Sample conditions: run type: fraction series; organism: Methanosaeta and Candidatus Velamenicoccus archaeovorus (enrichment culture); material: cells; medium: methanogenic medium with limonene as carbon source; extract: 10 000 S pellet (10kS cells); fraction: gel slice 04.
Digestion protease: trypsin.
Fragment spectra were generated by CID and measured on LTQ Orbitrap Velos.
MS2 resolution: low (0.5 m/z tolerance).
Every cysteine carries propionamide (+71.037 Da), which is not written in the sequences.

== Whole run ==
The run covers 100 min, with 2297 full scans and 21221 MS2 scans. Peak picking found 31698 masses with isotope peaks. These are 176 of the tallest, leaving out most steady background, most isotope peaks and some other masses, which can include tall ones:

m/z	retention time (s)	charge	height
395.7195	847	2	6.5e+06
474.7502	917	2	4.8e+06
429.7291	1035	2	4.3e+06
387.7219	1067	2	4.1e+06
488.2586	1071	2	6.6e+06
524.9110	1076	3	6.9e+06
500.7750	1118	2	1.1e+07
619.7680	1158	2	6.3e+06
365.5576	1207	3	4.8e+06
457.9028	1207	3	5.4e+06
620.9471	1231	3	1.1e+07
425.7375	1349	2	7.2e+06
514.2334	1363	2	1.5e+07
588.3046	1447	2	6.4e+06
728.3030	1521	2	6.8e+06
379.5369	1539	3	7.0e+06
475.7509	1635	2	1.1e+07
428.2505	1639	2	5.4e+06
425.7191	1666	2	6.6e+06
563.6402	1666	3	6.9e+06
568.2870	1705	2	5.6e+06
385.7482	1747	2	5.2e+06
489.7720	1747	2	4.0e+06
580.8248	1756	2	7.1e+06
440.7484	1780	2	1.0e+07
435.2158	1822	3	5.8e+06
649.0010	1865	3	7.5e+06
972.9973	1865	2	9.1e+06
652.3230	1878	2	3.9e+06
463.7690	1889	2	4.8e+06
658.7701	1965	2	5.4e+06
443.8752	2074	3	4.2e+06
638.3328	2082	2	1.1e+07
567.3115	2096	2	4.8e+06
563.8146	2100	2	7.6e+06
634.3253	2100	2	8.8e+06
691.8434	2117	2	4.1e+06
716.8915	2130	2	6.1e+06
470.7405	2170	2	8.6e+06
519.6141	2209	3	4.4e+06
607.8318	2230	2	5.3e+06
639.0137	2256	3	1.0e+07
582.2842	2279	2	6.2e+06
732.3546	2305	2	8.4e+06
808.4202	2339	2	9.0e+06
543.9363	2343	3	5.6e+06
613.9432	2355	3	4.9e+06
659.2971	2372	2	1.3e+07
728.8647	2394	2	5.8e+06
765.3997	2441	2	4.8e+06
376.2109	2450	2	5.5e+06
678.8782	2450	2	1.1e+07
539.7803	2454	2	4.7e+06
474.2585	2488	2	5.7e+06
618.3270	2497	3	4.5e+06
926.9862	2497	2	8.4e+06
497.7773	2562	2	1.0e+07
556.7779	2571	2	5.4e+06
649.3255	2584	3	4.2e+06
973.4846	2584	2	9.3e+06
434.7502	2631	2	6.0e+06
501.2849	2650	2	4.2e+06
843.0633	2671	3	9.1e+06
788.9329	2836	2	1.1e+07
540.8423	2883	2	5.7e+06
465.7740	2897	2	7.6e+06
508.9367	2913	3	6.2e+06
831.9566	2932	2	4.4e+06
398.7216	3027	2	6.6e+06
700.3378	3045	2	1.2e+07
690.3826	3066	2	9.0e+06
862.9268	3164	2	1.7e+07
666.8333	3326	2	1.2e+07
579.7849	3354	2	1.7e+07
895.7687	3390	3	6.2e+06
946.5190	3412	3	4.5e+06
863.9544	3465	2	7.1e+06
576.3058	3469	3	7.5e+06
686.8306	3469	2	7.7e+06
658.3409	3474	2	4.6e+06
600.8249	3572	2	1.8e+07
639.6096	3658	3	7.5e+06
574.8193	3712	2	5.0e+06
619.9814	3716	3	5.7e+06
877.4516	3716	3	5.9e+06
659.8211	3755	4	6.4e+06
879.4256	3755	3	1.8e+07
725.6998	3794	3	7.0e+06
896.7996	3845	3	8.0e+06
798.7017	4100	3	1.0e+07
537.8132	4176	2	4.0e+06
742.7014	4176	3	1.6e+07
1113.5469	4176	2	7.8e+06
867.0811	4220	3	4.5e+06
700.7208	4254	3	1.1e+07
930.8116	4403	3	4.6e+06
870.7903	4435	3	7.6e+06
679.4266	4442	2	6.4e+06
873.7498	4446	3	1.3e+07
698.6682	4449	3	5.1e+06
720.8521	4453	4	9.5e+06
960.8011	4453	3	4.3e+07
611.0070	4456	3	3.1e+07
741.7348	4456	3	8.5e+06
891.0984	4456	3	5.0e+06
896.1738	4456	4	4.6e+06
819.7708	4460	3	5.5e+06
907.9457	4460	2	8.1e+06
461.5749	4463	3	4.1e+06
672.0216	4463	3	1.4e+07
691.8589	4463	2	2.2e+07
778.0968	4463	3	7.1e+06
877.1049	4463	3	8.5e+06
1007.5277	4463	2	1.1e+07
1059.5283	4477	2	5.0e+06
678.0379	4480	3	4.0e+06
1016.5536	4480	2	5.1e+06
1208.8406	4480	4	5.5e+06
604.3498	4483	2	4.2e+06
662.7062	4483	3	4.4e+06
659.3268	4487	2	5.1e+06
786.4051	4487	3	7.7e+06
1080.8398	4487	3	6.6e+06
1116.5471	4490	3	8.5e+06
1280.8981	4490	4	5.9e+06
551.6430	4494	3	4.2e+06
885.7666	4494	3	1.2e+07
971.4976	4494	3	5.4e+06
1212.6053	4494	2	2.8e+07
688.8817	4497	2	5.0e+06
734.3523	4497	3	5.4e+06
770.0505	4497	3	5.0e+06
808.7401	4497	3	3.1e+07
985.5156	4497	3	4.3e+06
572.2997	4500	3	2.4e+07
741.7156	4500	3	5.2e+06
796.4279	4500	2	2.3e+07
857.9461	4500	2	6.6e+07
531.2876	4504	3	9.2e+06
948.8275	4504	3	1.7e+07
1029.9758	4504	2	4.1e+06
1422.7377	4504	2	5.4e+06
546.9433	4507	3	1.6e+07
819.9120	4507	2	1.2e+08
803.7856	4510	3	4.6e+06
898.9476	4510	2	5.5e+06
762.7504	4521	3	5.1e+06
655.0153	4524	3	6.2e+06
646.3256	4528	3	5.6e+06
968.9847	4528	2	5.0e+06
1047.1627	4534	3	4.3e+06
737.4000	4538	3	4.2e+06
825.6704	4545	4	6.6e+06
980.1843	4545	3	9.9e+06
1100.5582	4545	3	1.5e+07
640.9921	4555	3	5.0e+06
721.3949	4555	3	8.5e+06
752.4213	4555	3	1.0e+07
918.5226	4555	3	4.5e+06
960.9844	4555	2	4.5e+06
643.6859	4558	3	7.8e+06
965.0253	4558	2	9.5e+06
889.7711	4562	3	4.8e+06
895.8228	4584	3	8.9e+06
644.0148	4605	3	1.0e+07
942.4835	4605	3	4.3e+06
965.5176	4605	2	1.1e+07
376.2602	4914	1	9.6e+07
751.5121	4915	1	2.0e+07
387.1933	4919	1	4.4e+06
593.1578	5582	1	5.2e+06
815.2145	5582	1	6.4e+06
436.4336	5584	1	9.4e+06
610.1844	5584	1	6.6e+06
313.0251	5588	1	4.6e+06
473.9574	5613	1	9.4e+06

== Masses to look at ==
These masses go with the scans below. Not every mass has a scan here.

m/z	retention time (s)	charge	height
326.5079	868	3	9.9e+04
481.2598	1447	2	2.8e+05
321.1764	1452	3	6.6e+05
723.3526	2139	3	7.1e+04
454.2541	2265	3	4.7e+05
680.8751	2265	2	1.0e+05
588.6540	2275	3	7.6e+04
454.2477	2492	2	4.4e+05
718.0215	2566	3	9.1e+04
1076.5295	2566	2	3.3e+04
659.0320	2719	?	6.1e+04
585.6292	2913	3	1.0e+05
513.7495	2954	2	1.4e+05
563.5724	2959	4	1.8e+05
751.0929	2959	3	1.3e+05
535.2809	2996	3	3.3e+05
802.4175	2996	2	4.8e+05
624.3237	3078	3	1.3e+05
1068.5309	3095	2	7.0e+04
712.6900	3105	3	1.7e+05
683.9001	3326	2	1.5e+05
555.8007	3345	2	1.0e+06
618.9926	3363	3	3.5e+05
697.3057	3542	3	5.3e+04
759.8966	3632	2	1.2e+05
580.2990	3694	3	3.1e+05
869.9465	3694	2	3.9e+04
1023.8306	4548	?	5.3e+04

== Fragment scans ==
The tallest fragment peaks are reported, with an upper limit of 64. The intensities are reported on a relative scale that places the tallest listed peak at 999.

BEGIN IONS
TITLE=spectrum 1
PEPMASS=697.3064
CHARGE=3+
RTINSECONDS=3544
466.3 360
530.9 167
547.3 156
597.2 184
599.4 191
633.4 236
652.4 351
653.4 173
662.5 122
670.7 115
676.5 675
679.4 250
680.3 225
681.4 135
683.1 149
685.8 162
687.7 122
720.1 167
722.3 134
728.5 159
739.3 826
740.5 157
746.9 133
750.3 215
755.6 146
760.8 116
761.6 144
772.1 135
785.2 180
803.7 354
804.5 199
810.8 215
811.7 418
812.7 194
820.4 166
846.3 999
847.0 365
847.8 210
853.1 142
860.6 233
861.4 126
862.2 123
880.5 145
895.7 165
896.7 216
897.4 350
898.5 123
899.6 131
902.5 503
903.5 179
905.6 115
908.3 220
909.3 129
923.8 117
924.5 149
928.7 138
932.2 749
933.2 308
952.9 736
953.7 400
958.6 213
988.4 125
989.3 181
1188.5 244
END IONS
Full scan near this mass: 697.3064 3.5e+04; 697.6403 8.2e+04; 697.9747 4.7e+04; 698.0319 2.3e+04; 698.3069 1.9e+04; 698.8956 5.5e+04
Candidate: no peptide assigned

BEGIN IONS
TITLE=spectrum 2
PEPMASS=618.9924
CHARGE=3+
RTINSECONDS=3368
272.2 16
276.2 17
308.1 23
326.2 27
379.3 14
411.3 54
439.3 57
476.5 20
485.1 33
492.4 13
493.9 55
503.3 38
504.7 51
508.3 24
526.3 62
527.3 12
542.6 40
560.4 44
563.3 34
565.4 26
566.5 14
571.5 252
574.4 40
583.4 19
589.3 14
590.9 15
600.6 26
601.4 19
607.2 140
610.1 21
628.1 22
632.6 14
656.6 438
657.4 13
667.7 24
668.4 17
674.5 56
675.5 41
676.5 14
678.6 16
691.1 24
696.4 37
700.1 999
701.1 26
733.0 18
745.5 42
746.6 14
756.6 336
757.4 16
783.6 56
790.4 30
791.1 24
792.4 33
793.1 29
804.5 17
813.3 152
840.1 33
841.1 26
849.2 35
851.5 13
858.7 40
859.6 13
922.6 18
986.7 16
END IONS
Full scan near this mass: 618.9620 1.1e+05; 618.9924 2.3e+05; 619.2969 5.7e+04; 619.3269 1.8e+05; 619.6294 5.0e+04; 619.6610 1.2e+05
Candidate: ETIISGLGDQHIDVMVK (confidence 0.99)
What each peak is:
326.2: b3-H2O
439.3: b4-H2O
526.3: b5-H2O
527.3: b5-H2O M+1
571.5: y10++
628.1: y11++
656.6: y12++
696.4: b7-H2O
700.1: y13++
756.6: y14++
813.3: y15++

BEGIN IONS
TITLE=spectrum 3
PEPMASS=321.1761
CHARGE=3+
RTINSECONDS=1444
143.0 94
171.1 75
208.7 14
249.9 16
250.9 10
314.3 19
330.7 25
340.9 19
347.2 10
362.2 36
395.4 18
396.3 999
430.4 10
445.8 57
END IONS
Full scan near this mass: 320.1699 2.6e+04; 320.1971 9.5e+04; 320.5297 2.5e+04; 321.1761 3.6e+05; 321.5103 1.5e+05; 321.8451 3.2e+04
Candidate: AVMDEIKR (confidence 0.99)
What each peak is:
143.0: a2
171.1: b2
396.3: y6++
445.8: y7++

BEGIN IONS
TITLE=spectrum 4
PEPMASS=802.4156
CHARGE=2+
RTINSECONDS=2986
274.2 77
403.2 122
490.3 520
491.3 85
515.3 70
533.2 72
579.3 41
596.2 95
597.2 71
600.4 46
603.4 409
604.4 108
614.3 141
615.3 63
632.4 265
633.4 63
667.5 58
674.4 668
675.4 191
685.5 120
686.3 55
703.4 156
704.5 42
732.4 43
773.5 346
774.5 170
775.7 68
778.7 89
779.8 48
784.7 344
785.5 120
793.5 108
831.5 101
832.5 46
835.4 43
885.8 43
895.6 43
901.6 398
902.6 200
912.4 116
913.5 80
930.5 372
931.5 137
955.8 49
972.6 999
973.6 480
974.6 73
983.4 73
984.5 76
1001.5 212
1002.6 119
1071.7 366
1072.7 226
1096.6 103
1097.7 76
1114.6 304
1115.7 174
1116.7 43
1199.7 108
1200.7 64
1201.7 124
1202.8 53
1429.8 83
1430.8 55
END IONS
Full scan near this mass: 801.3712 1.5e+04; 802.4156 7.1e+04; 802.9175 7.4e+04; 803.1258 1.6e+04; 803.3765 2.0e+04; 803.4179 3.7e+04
Candidate: TDSTQVAQVALSEVR (confidence 0.99)
What each peak is:
274.2: y2
403.2: y3
490.3: y4
491.3: y4 M+1
515.3: b5-H2O
533.2: b5
600.4: y11++
603.4: y5
614.3: b6-H2O
632.4: b6
633.4: b6 M+1
674.4: y6
675.4: y6 M+1
685.5: y13-H2O++ or b7-H2O
703.4: b7
704.5: b7 M+1
773.5: y7
774.5: y7 M+1
793.5: precursor-H2O++
831.5: b8
832.5: b8 M+1
901.6: y8
902.6: y8 M+1
912.4: b9-H2O
930.5: b9
931.5: b9 M+1
972.6: y9
973.6: y9 M+1
984.5: b10-NH3
1001.5: b10
1002.6: b10 M+1
1071.7: y10
1072.7: y10 M+1
1096.6: b11-H2O
1114.6: b11
1115.7: b11 M+1
1199.7: y11
1200.7: y11 M+1
1201.7: b12
1202.8: b12 M+1
1429.8: b14
1430.8: b14 M+1

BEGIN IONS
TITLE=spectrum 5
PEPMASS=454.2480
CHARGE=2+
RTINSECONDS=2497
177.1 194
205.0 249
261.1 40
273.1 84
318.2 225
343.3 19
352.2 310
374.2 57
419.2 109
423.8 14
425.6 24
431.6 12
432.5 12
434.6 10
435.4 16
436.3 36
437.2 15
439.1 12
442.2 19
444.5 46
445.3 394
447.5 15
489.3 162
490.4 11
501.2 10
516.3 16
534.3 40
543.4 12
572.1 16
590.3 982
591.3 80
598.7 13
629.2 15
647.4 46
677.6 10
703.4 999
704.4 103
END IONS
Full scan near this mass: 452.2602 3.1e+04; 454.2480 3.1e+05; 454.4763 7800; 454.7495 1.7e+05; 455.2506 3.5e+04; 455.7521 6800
Candidate: GFITDIGGK (confidence 0.99)
What each peak is:
177.1: a2
205.0: b2
261.1: y3
318.2: b3
352.2: y7++
374.2: y4
419.2: b4
425.6: y8++
445.3: precursor-H2O++
489.3: y5
490.4: y5 M+1
534.3: b5
590.3: y6
591.3: y6 M+1
647.4: b6
703.4: y7
704.4: b7

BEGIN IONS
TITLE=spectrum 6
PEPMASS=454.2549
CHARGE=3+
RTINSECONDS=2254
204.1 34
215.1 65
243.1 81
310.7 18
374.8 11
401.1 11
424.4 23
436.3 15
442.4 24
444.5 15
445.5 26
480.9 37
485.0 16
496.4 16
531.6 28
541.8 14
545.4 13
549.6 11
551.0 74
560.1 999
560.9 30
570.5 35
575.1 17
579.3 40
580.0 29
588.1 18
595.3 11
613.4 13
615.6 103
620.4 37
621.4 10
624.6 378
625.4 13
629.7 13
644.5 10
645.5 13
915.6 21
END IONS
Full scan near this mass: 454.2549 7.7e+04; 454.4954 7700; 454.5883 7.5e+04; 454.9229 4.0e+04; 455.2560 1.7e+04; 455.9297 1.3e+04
Candidate: IEGTLVKPFGDGK (confidence 0.99)
What each peak is:
204.1: y2
215.1: a2
243.1: b2
424.4: y8++
480.9: y9++
531.6: y10++
551.0: y11-H2O++
560.1: y11++
570.5: b11-H2O++
579.3: b11++
615.6: y12-H2O++
620.4: y6
621.4: y6 M+1
624.6: y12++

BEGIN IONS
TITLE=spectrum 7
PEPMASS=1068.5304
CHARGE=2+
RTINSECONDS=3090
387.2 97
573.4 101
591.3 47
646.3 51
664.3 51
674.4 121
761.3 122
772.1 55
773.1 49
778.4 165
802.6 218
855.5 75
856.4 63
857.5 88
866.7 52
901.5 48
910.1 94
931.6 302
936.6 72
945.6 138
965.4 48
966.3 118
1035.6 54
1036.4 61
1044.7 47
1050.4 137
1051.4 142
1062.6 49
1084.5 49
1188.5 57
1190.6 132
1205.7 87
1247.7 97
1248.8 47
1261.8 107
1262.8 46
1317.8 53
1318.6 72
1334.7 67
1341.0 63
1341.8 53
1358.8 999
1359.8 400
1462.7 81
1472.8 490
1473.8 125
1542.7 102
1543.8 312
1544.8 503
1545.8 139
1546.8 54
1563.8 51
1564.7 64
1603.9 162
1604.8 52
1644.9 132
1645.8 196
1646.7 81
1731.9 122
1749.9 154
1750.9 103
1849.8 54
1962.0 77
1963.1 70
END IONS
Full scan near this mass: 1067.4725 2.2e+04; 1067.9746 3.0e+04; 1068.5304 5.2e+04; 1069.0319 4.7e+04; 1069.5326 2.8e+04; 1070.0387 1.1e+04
Candidate: FVASQMNPAQMEQTSVVIR (confidence 0.99)
What each peak is:
387.2: y3 or b4-H2O
573.4: y5
646.3: b6-H2O
664.3: b6
674.4: y6
761.3: b7-NH3
778.4: b7
802.6: y7
857.5: b8-H2O
866.7: y15++
910.1: y16++
931.6: y8
936.6: y17-H2O++
945.6: y17++
1044.7: y9-H2O
1062.6: y9
1188.5: b11-NH3
1190.6: y10
1205.7: b11
1261.8: y11
1262.8: y11 M+1
1317.8: b12-NH3
1334.7: b12
1358.8: y12
1359.8: y12 M+1
1462.7: b13
1472.8: y13
1473.8: y13 M+1
1563.8: b14
1603.9: y14
1604.8: y14 M+1
1731.9: y15
1749.9: b16
1750.9: b16 M+1
1962.0: b18
1963.1: b18 M+1

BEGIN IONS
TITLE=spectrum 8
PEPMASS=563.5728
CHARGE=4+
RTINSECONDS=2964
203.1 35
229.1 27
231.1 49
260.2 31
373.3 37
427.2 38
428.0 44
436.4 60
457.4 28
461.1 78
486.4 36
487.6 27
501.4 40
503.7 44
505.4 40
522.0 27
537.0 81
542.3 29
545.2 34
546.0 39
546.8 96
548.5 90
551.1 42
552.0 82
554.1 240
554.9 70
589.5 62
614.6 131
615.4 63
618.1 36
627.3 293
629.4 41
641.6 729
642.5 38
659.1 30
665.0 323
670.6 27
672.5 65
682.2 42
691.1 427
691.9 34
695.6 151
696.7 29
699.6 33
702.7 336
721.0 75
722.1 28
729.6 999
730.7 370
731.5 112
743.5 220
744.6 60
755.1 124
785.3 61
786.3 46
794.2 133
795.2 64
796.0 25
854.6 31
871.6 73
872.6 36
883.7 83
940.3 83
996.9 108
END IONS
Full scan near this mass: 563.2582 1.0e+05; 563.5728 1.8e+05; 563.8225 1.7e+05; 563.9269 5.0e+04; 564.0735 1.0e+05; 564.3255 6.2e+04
Candidate: KGDTVKPGQAIGEVQEQLLIK (confidence 0.99)
What each peak is:
260.2: y2
373.3: y3
486.4: y4
501.4: b5
546.8: b16+++
548.5: b11++
614.6: y5
629.4: b6
641.6: b13++
665.0: b19+++
691.1: b14++
702.7: b20+++
743.5: y6
744.6: y6 M+1
755.1: b15++
871.6: y7
872.6: y7 M+1
883.7: b17++
940.3: b18++
996.9: b19++

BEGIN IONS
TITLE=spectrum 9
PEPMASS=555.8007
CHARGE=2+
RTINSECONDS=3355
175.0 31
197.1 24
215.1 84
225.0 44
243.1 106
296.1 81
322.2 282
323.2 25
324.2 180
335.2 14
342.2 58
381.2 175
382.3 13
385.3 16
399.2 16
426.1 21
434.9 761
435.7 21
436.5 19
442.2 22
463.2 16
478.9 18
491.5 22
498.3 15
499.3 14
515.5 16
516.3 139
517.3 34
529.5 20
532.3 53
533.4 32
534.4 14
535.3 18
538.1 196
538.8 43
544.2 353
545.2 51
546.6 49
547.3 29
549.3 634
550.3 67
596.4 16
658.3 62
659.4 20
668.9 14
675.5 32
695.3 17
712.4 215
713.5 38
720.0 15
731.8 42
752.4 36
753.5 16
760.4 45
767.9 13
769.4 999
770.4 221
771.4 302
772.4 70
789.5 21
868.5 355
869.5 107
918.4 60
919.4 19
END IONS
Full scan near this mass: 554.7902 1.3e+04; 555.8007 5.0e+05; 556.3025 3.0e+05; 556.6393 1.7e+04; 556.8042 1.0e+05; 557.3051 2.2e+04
Candidate: EIAASGFLFR (confidence 0.95)
What each peak is:
175.0: y1
215.1: a2
225.0: b2-H2O
243.1: b2
296.1: b3-H2O
322.2: y2
434.9: y8++
658.3: b7-H2O
659.4: b7-H2O M+1
771.4: b8-H2O
772.4: b8-H2O M+1
789.5: b8
868.5: y8
869.5: y8 M+1
918.4: b9-H2O
919.4: b9-H2O M+1

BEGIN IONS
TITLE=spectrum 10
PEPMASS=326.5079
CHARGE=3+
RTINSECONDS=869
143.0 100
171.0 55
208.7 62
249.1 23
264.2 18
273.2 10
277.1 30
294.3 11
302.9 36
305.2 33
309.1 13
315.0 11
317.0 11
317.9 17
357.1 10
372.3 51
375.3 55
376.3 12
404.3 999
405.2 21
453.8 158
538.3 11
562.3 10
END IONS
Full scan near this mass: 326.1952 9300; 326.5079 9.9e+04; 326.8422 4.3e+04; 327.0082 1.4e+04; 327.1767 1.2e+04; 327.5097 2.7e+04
Relative to scan 3, the neutral mass is about 16.00 Da heavier. Recurring here: that scan's b2. Moved by the same mass, divided by the ion's charge: scan 3's y6++ to 404.3, y7++ to 453.8.
Candidate: AVM[Oxidation]DEIKR (confidence 0.99)
What each peak is:
143.0: a2
171.0: b2
404.3: y6++
453.8: y7++

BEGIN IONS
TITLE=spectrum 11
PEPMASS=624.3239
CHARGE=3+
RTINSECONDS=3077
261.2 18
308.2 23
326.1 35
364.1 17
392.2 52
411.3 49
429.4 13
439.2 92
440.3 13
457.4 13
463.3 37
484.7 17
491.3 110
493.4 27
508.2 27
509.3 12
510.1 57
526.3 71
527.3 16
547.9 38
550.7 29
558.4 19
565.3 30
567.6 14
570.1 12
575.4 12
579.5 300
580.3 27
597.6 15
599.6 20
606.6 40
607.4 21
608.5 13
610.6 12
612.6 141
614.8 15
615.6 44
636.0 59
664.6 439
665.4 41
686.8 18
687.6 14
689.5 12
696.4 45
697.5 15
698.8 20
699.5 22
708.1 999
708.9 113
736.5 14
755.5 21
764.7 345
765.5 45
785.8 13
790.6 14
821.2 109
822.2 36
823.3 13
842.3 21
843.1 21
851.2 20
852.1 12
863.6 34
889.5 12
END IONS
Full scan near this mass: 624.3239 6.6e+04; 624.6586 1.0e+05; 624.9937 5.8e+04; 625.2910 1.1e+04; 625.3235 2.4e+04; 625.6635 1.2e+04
Relative to scan 2, the neutral mass is about 15.99 Da heavier. Moved by the same mass, divided by the ion's charge: that scan's y10++ to 579.5, y11++ to 636.0, y12++ to 664.6, y13++ to 708.1, y14++ to 764.7.
Candidate: ETIISGLGDQHIDVM[Oxidation]VK (confidence 0.99)
What each peak is:
326.1: b3-H2O
439.2: b4-H2O
440.3: b4-H2O M+1
493.4: y8++
526.3: b5-H2O
527.3: b5-H2O M+1
579.5: y10++
636.0: y11++
664.6: y12++
696.4: b7-H2O
697.5: b7-H2O M+1
708.1: y13++
764.7: y14++
821.2: y15++

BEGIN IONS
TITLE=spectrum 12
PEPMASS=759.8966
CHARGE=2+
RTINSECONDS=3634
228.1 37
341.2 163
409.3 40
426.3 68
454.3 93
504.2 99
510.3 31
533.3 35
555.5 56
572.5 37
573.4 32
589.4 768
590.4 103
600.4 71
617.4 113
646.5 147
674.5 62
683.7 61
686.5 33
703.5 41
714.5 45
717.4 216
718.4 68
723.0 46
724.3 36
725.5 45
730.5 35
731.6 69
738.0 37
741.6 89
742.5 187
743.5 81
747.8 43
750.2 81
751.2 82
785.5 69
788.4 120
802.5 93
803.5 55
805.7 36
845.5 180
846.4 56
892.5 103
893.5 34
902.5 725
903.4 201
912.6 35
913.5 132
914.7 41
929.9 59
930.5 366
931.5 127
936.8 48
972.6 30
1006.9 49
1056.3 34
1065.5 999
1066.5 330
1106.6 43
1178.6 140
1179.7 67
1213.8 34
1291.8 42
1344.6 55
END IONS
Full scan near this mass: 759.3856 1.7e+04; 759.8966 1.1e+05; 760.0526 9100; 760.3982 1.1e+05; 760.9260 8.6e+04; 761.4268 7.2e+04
Candidate: LNLIYGGAQPWMR (confidence 0.99)
What each peak is:
228.1: b2
341.2: b3
426.3: a4
454.3: b4
533.3: y9++
589.4: y4
590.4: y4 M+1
600.4: b5-NH3
617.4: b5
646.5: y11++ or a6
674.5: b6
714.5: b7-NH3
717.4: y5
718.4: y5 M+1
731.6: b7
751.2: precursor-H2O++
785.5: b8-NH3
788.4: y6
802.5: b8
803.5: b8 M+1
845.5: y7
846.4: y7 M+1
902.5: y8
903.4: y8 M+1
912.6: b9-H2O
913.5: b9-NH3
914.7: b9-NH3 M+1
930.5: b9
931.5: b9 M+1
1065.5: y9
1066.5: y9 M+1
1178.6: y10
1179.7: y10 M+1
1213.8: b11
1291.8: y11
1344.6: b12

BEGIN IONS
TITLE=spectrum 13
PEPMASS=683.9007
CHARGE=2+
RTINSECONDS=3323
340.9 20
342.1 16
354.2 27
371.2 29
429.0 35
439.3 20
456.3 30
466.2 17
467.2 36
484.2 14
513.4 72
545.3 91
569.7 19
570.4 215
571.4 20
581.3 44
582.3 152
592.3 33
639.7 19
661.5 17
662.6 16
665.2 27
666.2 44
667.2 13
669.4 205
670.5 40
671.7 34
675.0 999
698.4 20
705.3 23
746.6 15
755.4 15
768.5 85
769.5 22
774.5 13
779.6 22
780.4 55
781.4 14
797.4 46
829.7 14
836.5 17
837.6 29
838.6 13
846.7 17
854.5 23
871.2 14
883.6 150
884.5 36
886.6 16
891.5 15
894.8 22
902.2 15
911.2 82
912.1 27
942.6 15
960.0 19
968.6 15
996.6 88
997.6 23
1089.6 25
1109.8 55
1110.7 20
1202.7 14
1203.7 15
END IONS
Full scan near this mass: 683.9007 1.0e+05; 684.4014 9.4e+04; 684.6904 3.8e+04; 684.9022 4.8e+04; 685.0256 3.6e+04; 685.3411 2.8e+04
Candidate: QEIIDVVGGPVLK (confidence 0.99)
What each peak is:
354.2: b3-NH3
371.2: b3
467.2: b4-NH3
513.4: y5
570.4: y6
581.3: b5-H2O
582.3: b5-NH3
669.4: y7
670.5: y7 M+1
675.0: precursor-H2O++
698.4: b6
768.5: y8
779.6: b7-H2O
780.4: b7-NH3
781.4: b7-NH3 M+1
797.4: b7
854.5: b8
883.6: y9
884.5: y9 M+1
996.6: y10
997.6: y10 M+1
1089.6: b11-H2O
1109.8: y11
1110.7: y11 M+1

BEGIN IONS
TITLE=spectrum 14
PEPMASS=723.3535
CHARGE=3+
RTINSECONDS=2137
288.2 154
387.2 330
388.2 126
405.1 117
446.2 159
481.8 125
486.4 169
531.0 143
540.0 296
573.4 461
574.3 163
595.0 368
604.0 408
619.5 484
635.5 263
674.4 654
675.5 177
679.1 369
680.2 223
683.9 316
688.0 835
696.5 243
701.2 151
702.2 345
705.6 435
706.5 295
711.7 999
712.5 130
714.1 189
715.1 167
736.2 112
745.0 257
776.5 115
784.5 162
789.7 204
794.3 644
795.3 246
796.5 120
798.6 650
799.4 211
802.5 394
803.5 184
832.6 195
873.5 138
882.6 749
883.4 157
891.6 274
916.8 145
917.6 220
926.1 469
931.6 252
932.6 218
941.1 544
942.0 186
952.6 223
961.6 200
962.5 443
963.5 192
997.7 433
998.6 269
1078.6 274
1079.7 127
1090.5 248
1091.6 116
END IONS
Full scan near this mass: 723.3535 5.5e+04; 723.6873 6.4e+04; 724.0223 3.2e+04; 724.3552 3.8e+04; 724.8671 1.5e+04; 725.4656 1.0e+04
Compared with scan 7, the neutral mass is about 31.99 Da heavier. The peaks in common include that scan's y5, y6, y7 and y8. Moved by the same mass, divided by the ion's charge: scan 7's y15++ to 882.6, y16++ to 926.1, y17++ to 961.6.
Candidate: FVASQM[Oxidation]NPAQM[Oxidation]EQTSVVIR (confidence 0.99)
What each peak is:
288.2: y2
387.2: y3
405.1: b4
481.8: b9++
486.4: y4
540.0: y9++
573.4: y5
574.3: y5 M+1
604.0: y10++
619.5: b11++
674.4: y6
675.5: y6 M+1
683.9: b12++
688.0: y12++
745.0: y13++
784.5: y7-H2O
794.3: b7
795.3: b7 M+1
798.6: b14++
802.5: y7
803.5: y7 M+1
882.6: y15++
891.6: b16++
926.1: y16++
931.6: y8
941.1: b17++
961.6: y17++
962.5: b9
963.5: b9 M+1
997.7: b18++
1078.6: y9
1079.7: y9 M+1
1090.5: b10
1091.6: b10 M+1

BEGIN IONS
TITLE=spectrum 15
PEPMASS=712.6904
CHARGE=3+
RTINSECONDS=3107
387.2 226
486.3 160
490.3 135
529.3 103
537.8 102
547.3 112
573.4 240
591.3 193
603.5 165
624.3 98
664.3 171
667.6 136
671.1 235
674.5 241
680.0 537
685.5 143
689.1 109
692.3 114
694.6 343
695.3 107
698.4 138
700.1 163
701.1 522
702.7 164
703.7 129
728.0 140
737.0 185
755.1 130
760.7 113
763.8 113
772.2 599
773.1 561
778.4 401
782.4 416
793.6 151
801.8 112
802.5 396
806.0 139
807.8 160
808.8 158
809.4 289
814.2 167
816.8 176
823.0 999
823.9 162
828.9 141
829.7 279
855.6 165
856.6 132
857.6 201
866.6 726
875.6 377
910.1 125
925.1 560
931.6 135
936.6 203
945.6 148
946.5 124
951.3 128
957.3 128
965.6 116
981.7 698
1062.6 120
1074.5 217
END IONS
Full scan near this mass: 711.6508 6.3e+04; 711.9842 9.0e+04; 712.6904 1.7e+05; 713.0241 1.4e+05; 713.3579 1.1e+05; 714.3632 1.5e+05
Same neutral mass as scan 7, at another charge and at about the same time. Recurring here: that scan's y5, y6, y7, y8, y9, y15++, y16++ and y17++.
Candidate: FVASQMNPAQMEQTSVVIR (confidence 0.99)
What each peak is:
387.2: y3 or b4-H2O
486.3: y4
537.8: b10++
573.4: y5
603.5: b11++
664.3: b6
674.5: y6
680.0: y12++
737.0: y13++
778.4: b7
782.4: b14++
802.5: y7
866.6: y15++
875.6: b16++
910.1: y16++
925.1: b17++
931.6: y8
945.6: y17++
981.7: b18++
1062.6: y9
1074.5: b10

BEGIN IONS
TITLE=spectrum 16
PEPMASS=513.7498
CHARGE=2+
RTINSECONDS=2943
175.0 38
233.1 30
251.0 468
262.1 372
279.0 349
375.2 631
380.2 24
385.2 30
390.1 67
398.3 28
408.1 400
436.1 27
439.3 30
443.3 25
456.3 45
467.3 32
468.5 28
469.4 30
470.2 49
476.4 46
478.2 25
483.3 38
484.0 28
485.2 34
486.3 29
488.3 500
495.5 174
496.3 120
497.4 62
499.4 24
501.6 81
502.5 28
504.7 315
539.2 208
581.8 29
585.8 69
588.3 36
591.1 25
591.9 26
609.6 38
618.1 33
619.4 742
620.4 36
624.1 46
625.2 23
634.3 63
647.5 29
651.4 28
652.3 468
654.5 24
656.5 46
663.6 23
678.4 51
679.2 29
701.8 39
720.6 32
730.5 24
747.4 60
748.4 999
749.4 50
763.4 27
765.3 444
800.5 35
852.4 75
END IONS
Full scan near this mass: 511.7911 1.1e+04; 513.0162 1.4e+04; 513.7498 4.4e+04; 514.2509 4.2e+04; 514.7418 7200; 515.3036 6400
Candidate: DYEMLLSR (confidence 0.99)
What each peak is:
175.0: y1
251.0: a2
262.1: y2
279.0: b2
375.2: y3
380.2: a3
390.1: b3-H2O
408.1: b3
488.3: y4
504.7: precursor-H2O++
539.2: b4
619.4: y5
620.4: y5 M+1
634.3: b5-H2O
652.3: b5
747.4: b6-H2O
748.4: y6
749.4: y6 M+1
765.3: b6
852.4: b7

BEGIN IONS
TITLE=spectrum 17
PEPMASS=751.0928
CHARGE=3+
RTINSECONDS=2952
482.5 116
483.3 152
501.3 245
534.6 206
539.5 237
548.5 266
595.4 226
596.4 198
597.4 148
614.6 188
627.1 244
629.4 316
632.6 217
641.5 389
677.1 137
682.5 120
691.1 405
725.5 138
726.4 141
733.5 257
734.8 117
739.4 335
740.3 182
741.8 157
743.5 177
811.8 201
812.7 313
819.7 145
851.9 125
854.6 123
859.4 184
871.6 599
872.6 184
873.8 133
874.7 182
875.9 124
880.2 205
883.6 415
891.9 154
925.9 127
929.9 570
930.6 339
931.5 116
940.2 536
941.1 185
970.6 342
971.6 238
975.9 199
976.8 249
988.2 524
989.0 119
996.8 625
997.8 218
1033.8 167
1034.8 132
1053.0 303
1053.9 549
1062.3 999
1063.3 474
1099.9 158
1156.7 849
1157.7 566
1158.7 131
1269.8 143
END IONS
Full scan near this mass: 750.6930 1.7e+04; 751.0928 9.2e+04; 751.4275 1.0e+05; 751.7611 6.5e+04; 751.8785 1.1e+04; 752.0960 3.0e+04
Same neutral mass as scan 8, in a different charge state and at about the same time. Recurring here: that scan's b13++, b14++, b17++, b18++, b19++, y5, y6 and y7.
Candidate: KGDTVKPGQAIGEVQEQLLIK (confidence 0.99)
What each peak is:
501.3: b5
539.5: b11-H2O++
548.5: b11++
614.6: y5
629.4: b6
632.6: b13-H2O++
641.5: b13++
691.1: b14++
726.4: b7
743.5: y6
819.7: b16++
854.6: y7-NH3
871.6: y7
872.6: y7 M+1
883.6: b17++
925.9: y17++
940.2: b18++
970.6: y8
971.6: y8 M+1
996.8: b19++
1033.8: y19++
1053.0: b20++
1062.3: y20++
1156.7: y10
1157.7: y10 M+1
1269.8: y11

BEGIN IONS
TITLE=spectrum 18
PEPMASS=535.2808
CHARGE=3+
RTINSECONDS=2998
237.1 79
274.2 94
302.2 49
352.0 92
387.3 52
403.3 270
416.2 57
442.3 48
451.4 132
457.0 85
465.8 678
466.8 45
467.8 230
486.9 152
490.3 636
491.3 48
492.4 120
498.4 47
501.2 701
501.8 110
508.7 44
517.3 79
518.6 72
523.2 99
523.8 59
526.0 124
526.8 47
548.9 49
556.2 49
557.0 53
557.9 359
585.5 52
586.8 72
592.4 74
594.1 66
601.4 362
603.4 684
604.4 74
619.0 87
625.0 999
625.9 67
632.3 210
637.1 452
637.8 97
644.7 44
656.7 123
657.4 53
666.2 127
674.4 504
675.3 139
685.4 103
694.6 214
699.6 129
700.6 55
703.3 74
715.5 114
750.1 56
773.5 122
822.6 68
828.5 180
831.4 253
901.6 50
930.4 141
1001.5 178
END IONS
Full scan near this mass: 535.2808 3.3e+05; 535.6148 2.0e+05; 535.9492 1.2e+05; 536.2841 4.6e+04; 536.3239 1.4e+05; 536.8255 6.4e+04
Same neutral mass as scan 4, at another charge and at about the same time. Recurring here: scan 4's b10, y2, y3, y4, y5, y6, y7 and y8.
Candidate: TDSTQVAQVALSEVR (confidence 0.99)
What each peak is:
274.2: y2
302.2: y5++
403.3: y3
416.2: b8++
451.4: y8++
465.8: b9++
486.9: y9++
490.3: y4
491.3: y4 M+1
492.4: b10-H2O++
501.2: b10++
548.9: b11-H2O++
557.9: b11++
601.4: b12++
603.4: y5
604.4: y5 M+1
632.3: b6
666.2: b13++
674.4: y6
675.3: y6 M+1
685.4: y13-H2O++ or b7-H2O
694.6: y13++
703.3: b7
715.5: b14++
773.5: y7
831.4: b8
901.6: y8
930.4: b9
1001.5: b10

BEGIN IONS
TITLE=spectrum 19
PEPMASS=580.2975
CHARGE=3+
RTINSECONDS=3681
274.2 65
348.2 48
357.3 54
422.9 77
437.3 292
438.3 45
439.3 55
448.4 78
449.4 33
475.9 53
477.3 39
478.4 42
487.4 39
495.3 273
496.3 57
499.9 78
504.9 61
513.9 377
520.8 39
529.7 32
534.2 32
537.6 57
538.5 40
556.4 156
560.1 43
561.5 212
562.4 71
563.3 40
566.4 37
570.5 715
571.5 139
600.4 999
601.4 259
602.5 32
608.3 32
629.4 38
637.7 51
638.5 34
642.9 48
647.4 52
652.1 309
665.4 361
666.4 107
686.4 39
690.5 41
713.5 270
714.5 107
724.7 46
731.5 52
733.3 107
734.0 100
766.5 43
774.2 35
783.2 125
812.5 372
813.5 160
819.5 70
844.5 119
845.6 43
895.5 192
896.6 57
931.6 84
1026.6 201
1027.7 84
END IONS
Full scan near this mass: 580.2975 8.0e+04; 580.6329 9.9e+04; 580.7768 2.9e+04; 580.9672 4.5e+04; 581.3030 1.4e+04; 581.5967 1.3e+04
Candidate: VHLSEVTEMIYYVR (confidence 0.99)
What each peak is:
274.2: y2
357.3: y5++
437.3: y3 or b4
448.4: b8++
487.4: y7++
513.9: b9++
561.5: b10-H2O++
566.4: b5
570.5: b10++
600.4: y4
601.4: y4 M+1
647.4: b6-H2O
652.1: y10++ or b11++
665.4: b6
666.4: b6 M+1
713.5: y5
714.5: y5 M+1
733.3: b12++
766.5: b7
783.2: b13++
844.5: y6
845.6: y6 M+1
895.5: b8
896.6: b8 M+1
1026.6: b9
1027.7: b9 M+1

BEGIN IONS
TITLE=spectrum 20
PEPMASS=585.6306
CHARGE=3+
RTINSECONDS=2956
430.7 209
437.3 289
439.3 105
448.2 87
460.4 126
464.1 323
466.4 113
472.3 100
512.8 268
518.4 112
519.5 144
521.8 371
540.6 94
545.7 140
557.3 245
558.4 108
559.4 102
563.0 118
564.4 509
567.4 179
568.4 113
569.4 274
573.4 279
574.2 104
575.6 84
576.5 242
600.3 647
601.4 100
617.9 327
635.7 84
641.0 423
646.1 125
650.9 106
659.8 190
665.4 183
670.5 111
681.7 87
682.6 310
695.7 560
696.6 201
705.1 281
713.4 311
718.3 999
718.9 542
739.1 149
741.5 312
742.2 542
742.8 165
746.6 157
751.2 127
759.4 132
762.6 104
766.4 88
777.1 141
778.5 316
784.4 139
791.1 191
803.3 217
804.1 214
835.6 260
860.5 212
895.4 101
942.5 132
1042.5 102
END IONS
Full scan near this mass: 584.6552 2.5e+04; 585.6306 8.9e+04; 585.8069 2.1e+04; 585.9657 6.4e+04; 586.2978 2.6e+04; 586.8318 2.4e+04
Relative to scan 19, the neutral mass is about 16.00 Da heavier. Recurring here: scan 19's b6, b7, b8, b8++, y4 and y5. Moved by the same mass, divided by the ion's charge: that scan's b9 to 1042.5, b9++ to 521.8, b12++ to 741.5, b13++ to 791.1, y6 to 860.5.
Candidate: VHLSEVTEM[Oxidation]IYYVR (confidence 0.99)
What each peak is:
437.3: y3 or b4
448.2: b8++
521.8: b9++
600.3: y4
601.4: y4 M+1
665.4: b6
713.4: y5
741.5: b12++
766.4: b7
791.1: b13++
860.5: y6
895.4: b8
1042.5: b9

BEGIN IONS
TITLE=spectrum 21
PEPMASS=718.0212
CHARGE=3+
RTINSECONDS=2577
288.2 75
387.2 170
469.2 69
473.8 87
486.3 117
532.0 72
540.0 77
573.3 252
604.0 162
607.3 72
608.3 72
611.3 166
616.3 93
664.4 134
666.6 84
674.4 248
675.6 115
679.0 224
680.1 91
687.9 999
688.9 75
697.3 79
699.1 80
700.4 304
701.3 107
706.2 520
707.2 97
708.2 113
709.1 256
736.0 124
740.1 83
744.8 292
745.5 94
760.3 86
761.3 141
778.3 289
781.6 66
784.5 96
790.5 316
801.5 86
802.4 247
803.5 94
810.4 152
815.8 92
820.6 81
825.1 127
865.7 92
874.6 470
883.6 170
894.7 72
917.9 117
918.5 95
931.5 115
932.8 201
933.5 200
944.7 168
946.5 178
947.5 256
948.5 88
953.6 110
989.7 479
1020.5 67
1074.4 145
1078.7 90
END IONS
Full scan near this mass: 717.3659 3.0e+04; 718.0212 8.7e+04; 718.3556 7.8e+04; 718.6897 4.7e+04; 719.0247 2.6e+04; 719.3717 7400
Compared with scan 14, this peptide measures about 16.00 Da lighter. The peaks in common include scan 14's y6, y7, y8, y9, y9++, y10++, y12++ and y13++. Moved by the same mass, divided by the ion's charge: that scan's b7 to 778.3, b9 to 946.5, b9++ to 473.8, b10 to 1074.4, b11++ to 611.3.
Candidate: FVASQMNPAQM[Oxidation]EQTSVVIR (confidence 0.99)
What each peak is:
288.2: y2
387.2: y3 or b4-H2O
469.2: y4-NH3
473.8: b9++
486.3: y4
540.0: y9++
573.3: y5
604.0: y10++
611.3: b11++
664.4: b6
674.4: y6
687.9: y12++
740.1: b13++
744.8: y13++
760.3: b7-H2O
761.3: b7-NH3
778.3: b7
790.5: b14++
802.4: y7
803.5: y7 M+1
810.4: y14++
874.6: y15++
883.6: b16++
917.9: y16++
931.5: y8
932.8: b17++
946.5: b9
953.6: y17++
989.7: b18++
1074.4: b10
1078.7: y9

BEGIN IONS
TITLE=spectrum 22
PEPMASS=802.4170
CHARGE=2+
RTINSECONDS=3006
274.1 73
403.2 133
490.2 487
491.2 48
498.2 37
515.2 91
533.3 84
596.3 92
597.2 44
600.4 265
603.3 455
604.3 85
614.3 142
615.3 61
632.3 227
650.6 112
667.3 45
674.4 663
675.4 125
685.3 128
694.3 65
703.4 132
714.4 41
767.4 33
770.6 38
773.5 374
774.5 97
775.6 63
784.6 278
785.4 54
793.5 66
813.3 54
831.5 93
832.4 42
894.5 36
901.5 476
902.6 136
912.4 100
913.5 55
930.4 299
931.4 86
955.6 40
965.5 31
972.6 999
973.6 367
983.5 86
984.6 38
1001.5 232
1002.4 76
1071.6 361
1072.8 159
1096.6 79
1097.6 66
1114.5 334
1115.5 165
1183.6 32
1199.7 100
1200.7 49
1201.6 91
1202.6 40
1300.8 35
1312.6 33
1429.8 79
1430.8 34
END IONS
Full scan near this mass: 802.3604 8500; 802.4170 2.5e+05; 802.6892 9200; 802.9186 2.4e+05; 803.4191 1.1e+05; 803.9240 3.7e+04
Same neutral mass as scan 18, in a different charge state and at about the same time. Recurring here: scan 18's y2, y3, y4, y5, y6, y7, y8 and y13++.
Candidate: TDSTQVAQVALSEVR (confidence 0.99)
What each peak is:
274.1: y2
403.2: y3
490.2: y4
491.2: y4 M+1
515.2: b5-H2O
533.3: b5
600.4: y11++
603.3: y5
614.3: b6-H2O
632.3: b6
674.4: y6
675.4: y6 M+1
685.3: b7-H2O
694.3: y13++
703.4: b7
773.5: y7
774.5: y7 M+1
793.5: precursor-H2O++
813.3: b8-H2O
831.5: b8
832.4: b8 M+1
901.5: y8
902.6: y8 M+1
912.4: b9-H2O
930.4: b9
931.4: b9 M+1
955.6: y9-NH3
972.6: y9
973.6: y9 M+1
983.5: b10-H2O
1001.5: b10
1002.4: b10 M+1
1071.6: y10
1072.8: y10 M+1
1096.6: b11-H2O
1114.5: b11
1115.5: b11 M+1
1183.6: b12-H2O
1199.7: y11
1200.7: y11 M+1
1201.6: b12
1202.6: b12 M+1
1300.8: y12
1312.6: b13-H2O
1429.8: b14
1430.8: b14 M+1

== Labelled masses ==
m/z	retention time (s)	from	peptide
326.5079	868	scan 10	AVM[Oxidation]DEIKR
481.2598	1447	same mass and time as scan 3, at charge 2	AVMDEIKR
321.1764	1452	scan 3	AVMDEIKR
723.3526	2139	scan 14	FVASQM[Oxidation]NPAQM[Oxidation]EQTSVVIR
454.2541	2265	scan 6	IEGTLVKPFGDGK
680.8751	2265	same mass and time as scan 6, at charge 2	IEGTLVKPFGDGK
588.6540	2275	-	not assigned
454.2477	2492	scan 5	GFITDIGGK
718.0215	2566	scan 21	FVASQMNPAQM[Oxidation]EQTSVVIR
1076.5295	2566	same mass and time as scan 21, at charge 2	FVASQMNPAQM[Oxidation]EQTSVVIR
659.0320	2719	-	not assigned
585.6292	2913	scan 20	VHLSEVTEM[Oxidation]IYYVR
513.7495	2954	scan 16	DYEMLLSR
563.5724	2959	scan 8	KGDTVKPGQAIGEVQEQLLIK
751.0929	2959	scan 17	KGDTVKPGQAIGEVQEQLLIK
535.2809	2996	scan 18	TDSTQVAQVALSEVR
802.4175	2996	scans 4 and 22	TDSTQVAQVALSEVR
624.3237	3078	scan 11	ETIISGLGDQHIDVM[Oxidation]VK
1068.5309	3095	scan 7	FVASQMNPAQMEQTSVVIR
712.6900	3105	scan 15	FVASQMNPAQMEQTSVVIR
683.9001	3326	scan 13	QEIIDVVGGPVLK
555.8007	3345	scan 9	EIAASGFLFR
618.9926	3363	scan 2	ETIISGLGDQHIDVMVK
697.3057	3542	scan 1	not assigned
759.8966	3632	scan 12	LNLIYGGAQPWMR
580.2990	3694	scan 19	VHLSEVTEMIYYVR
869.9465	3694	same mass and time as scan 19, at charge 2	VHLSEVTEMIYYVR
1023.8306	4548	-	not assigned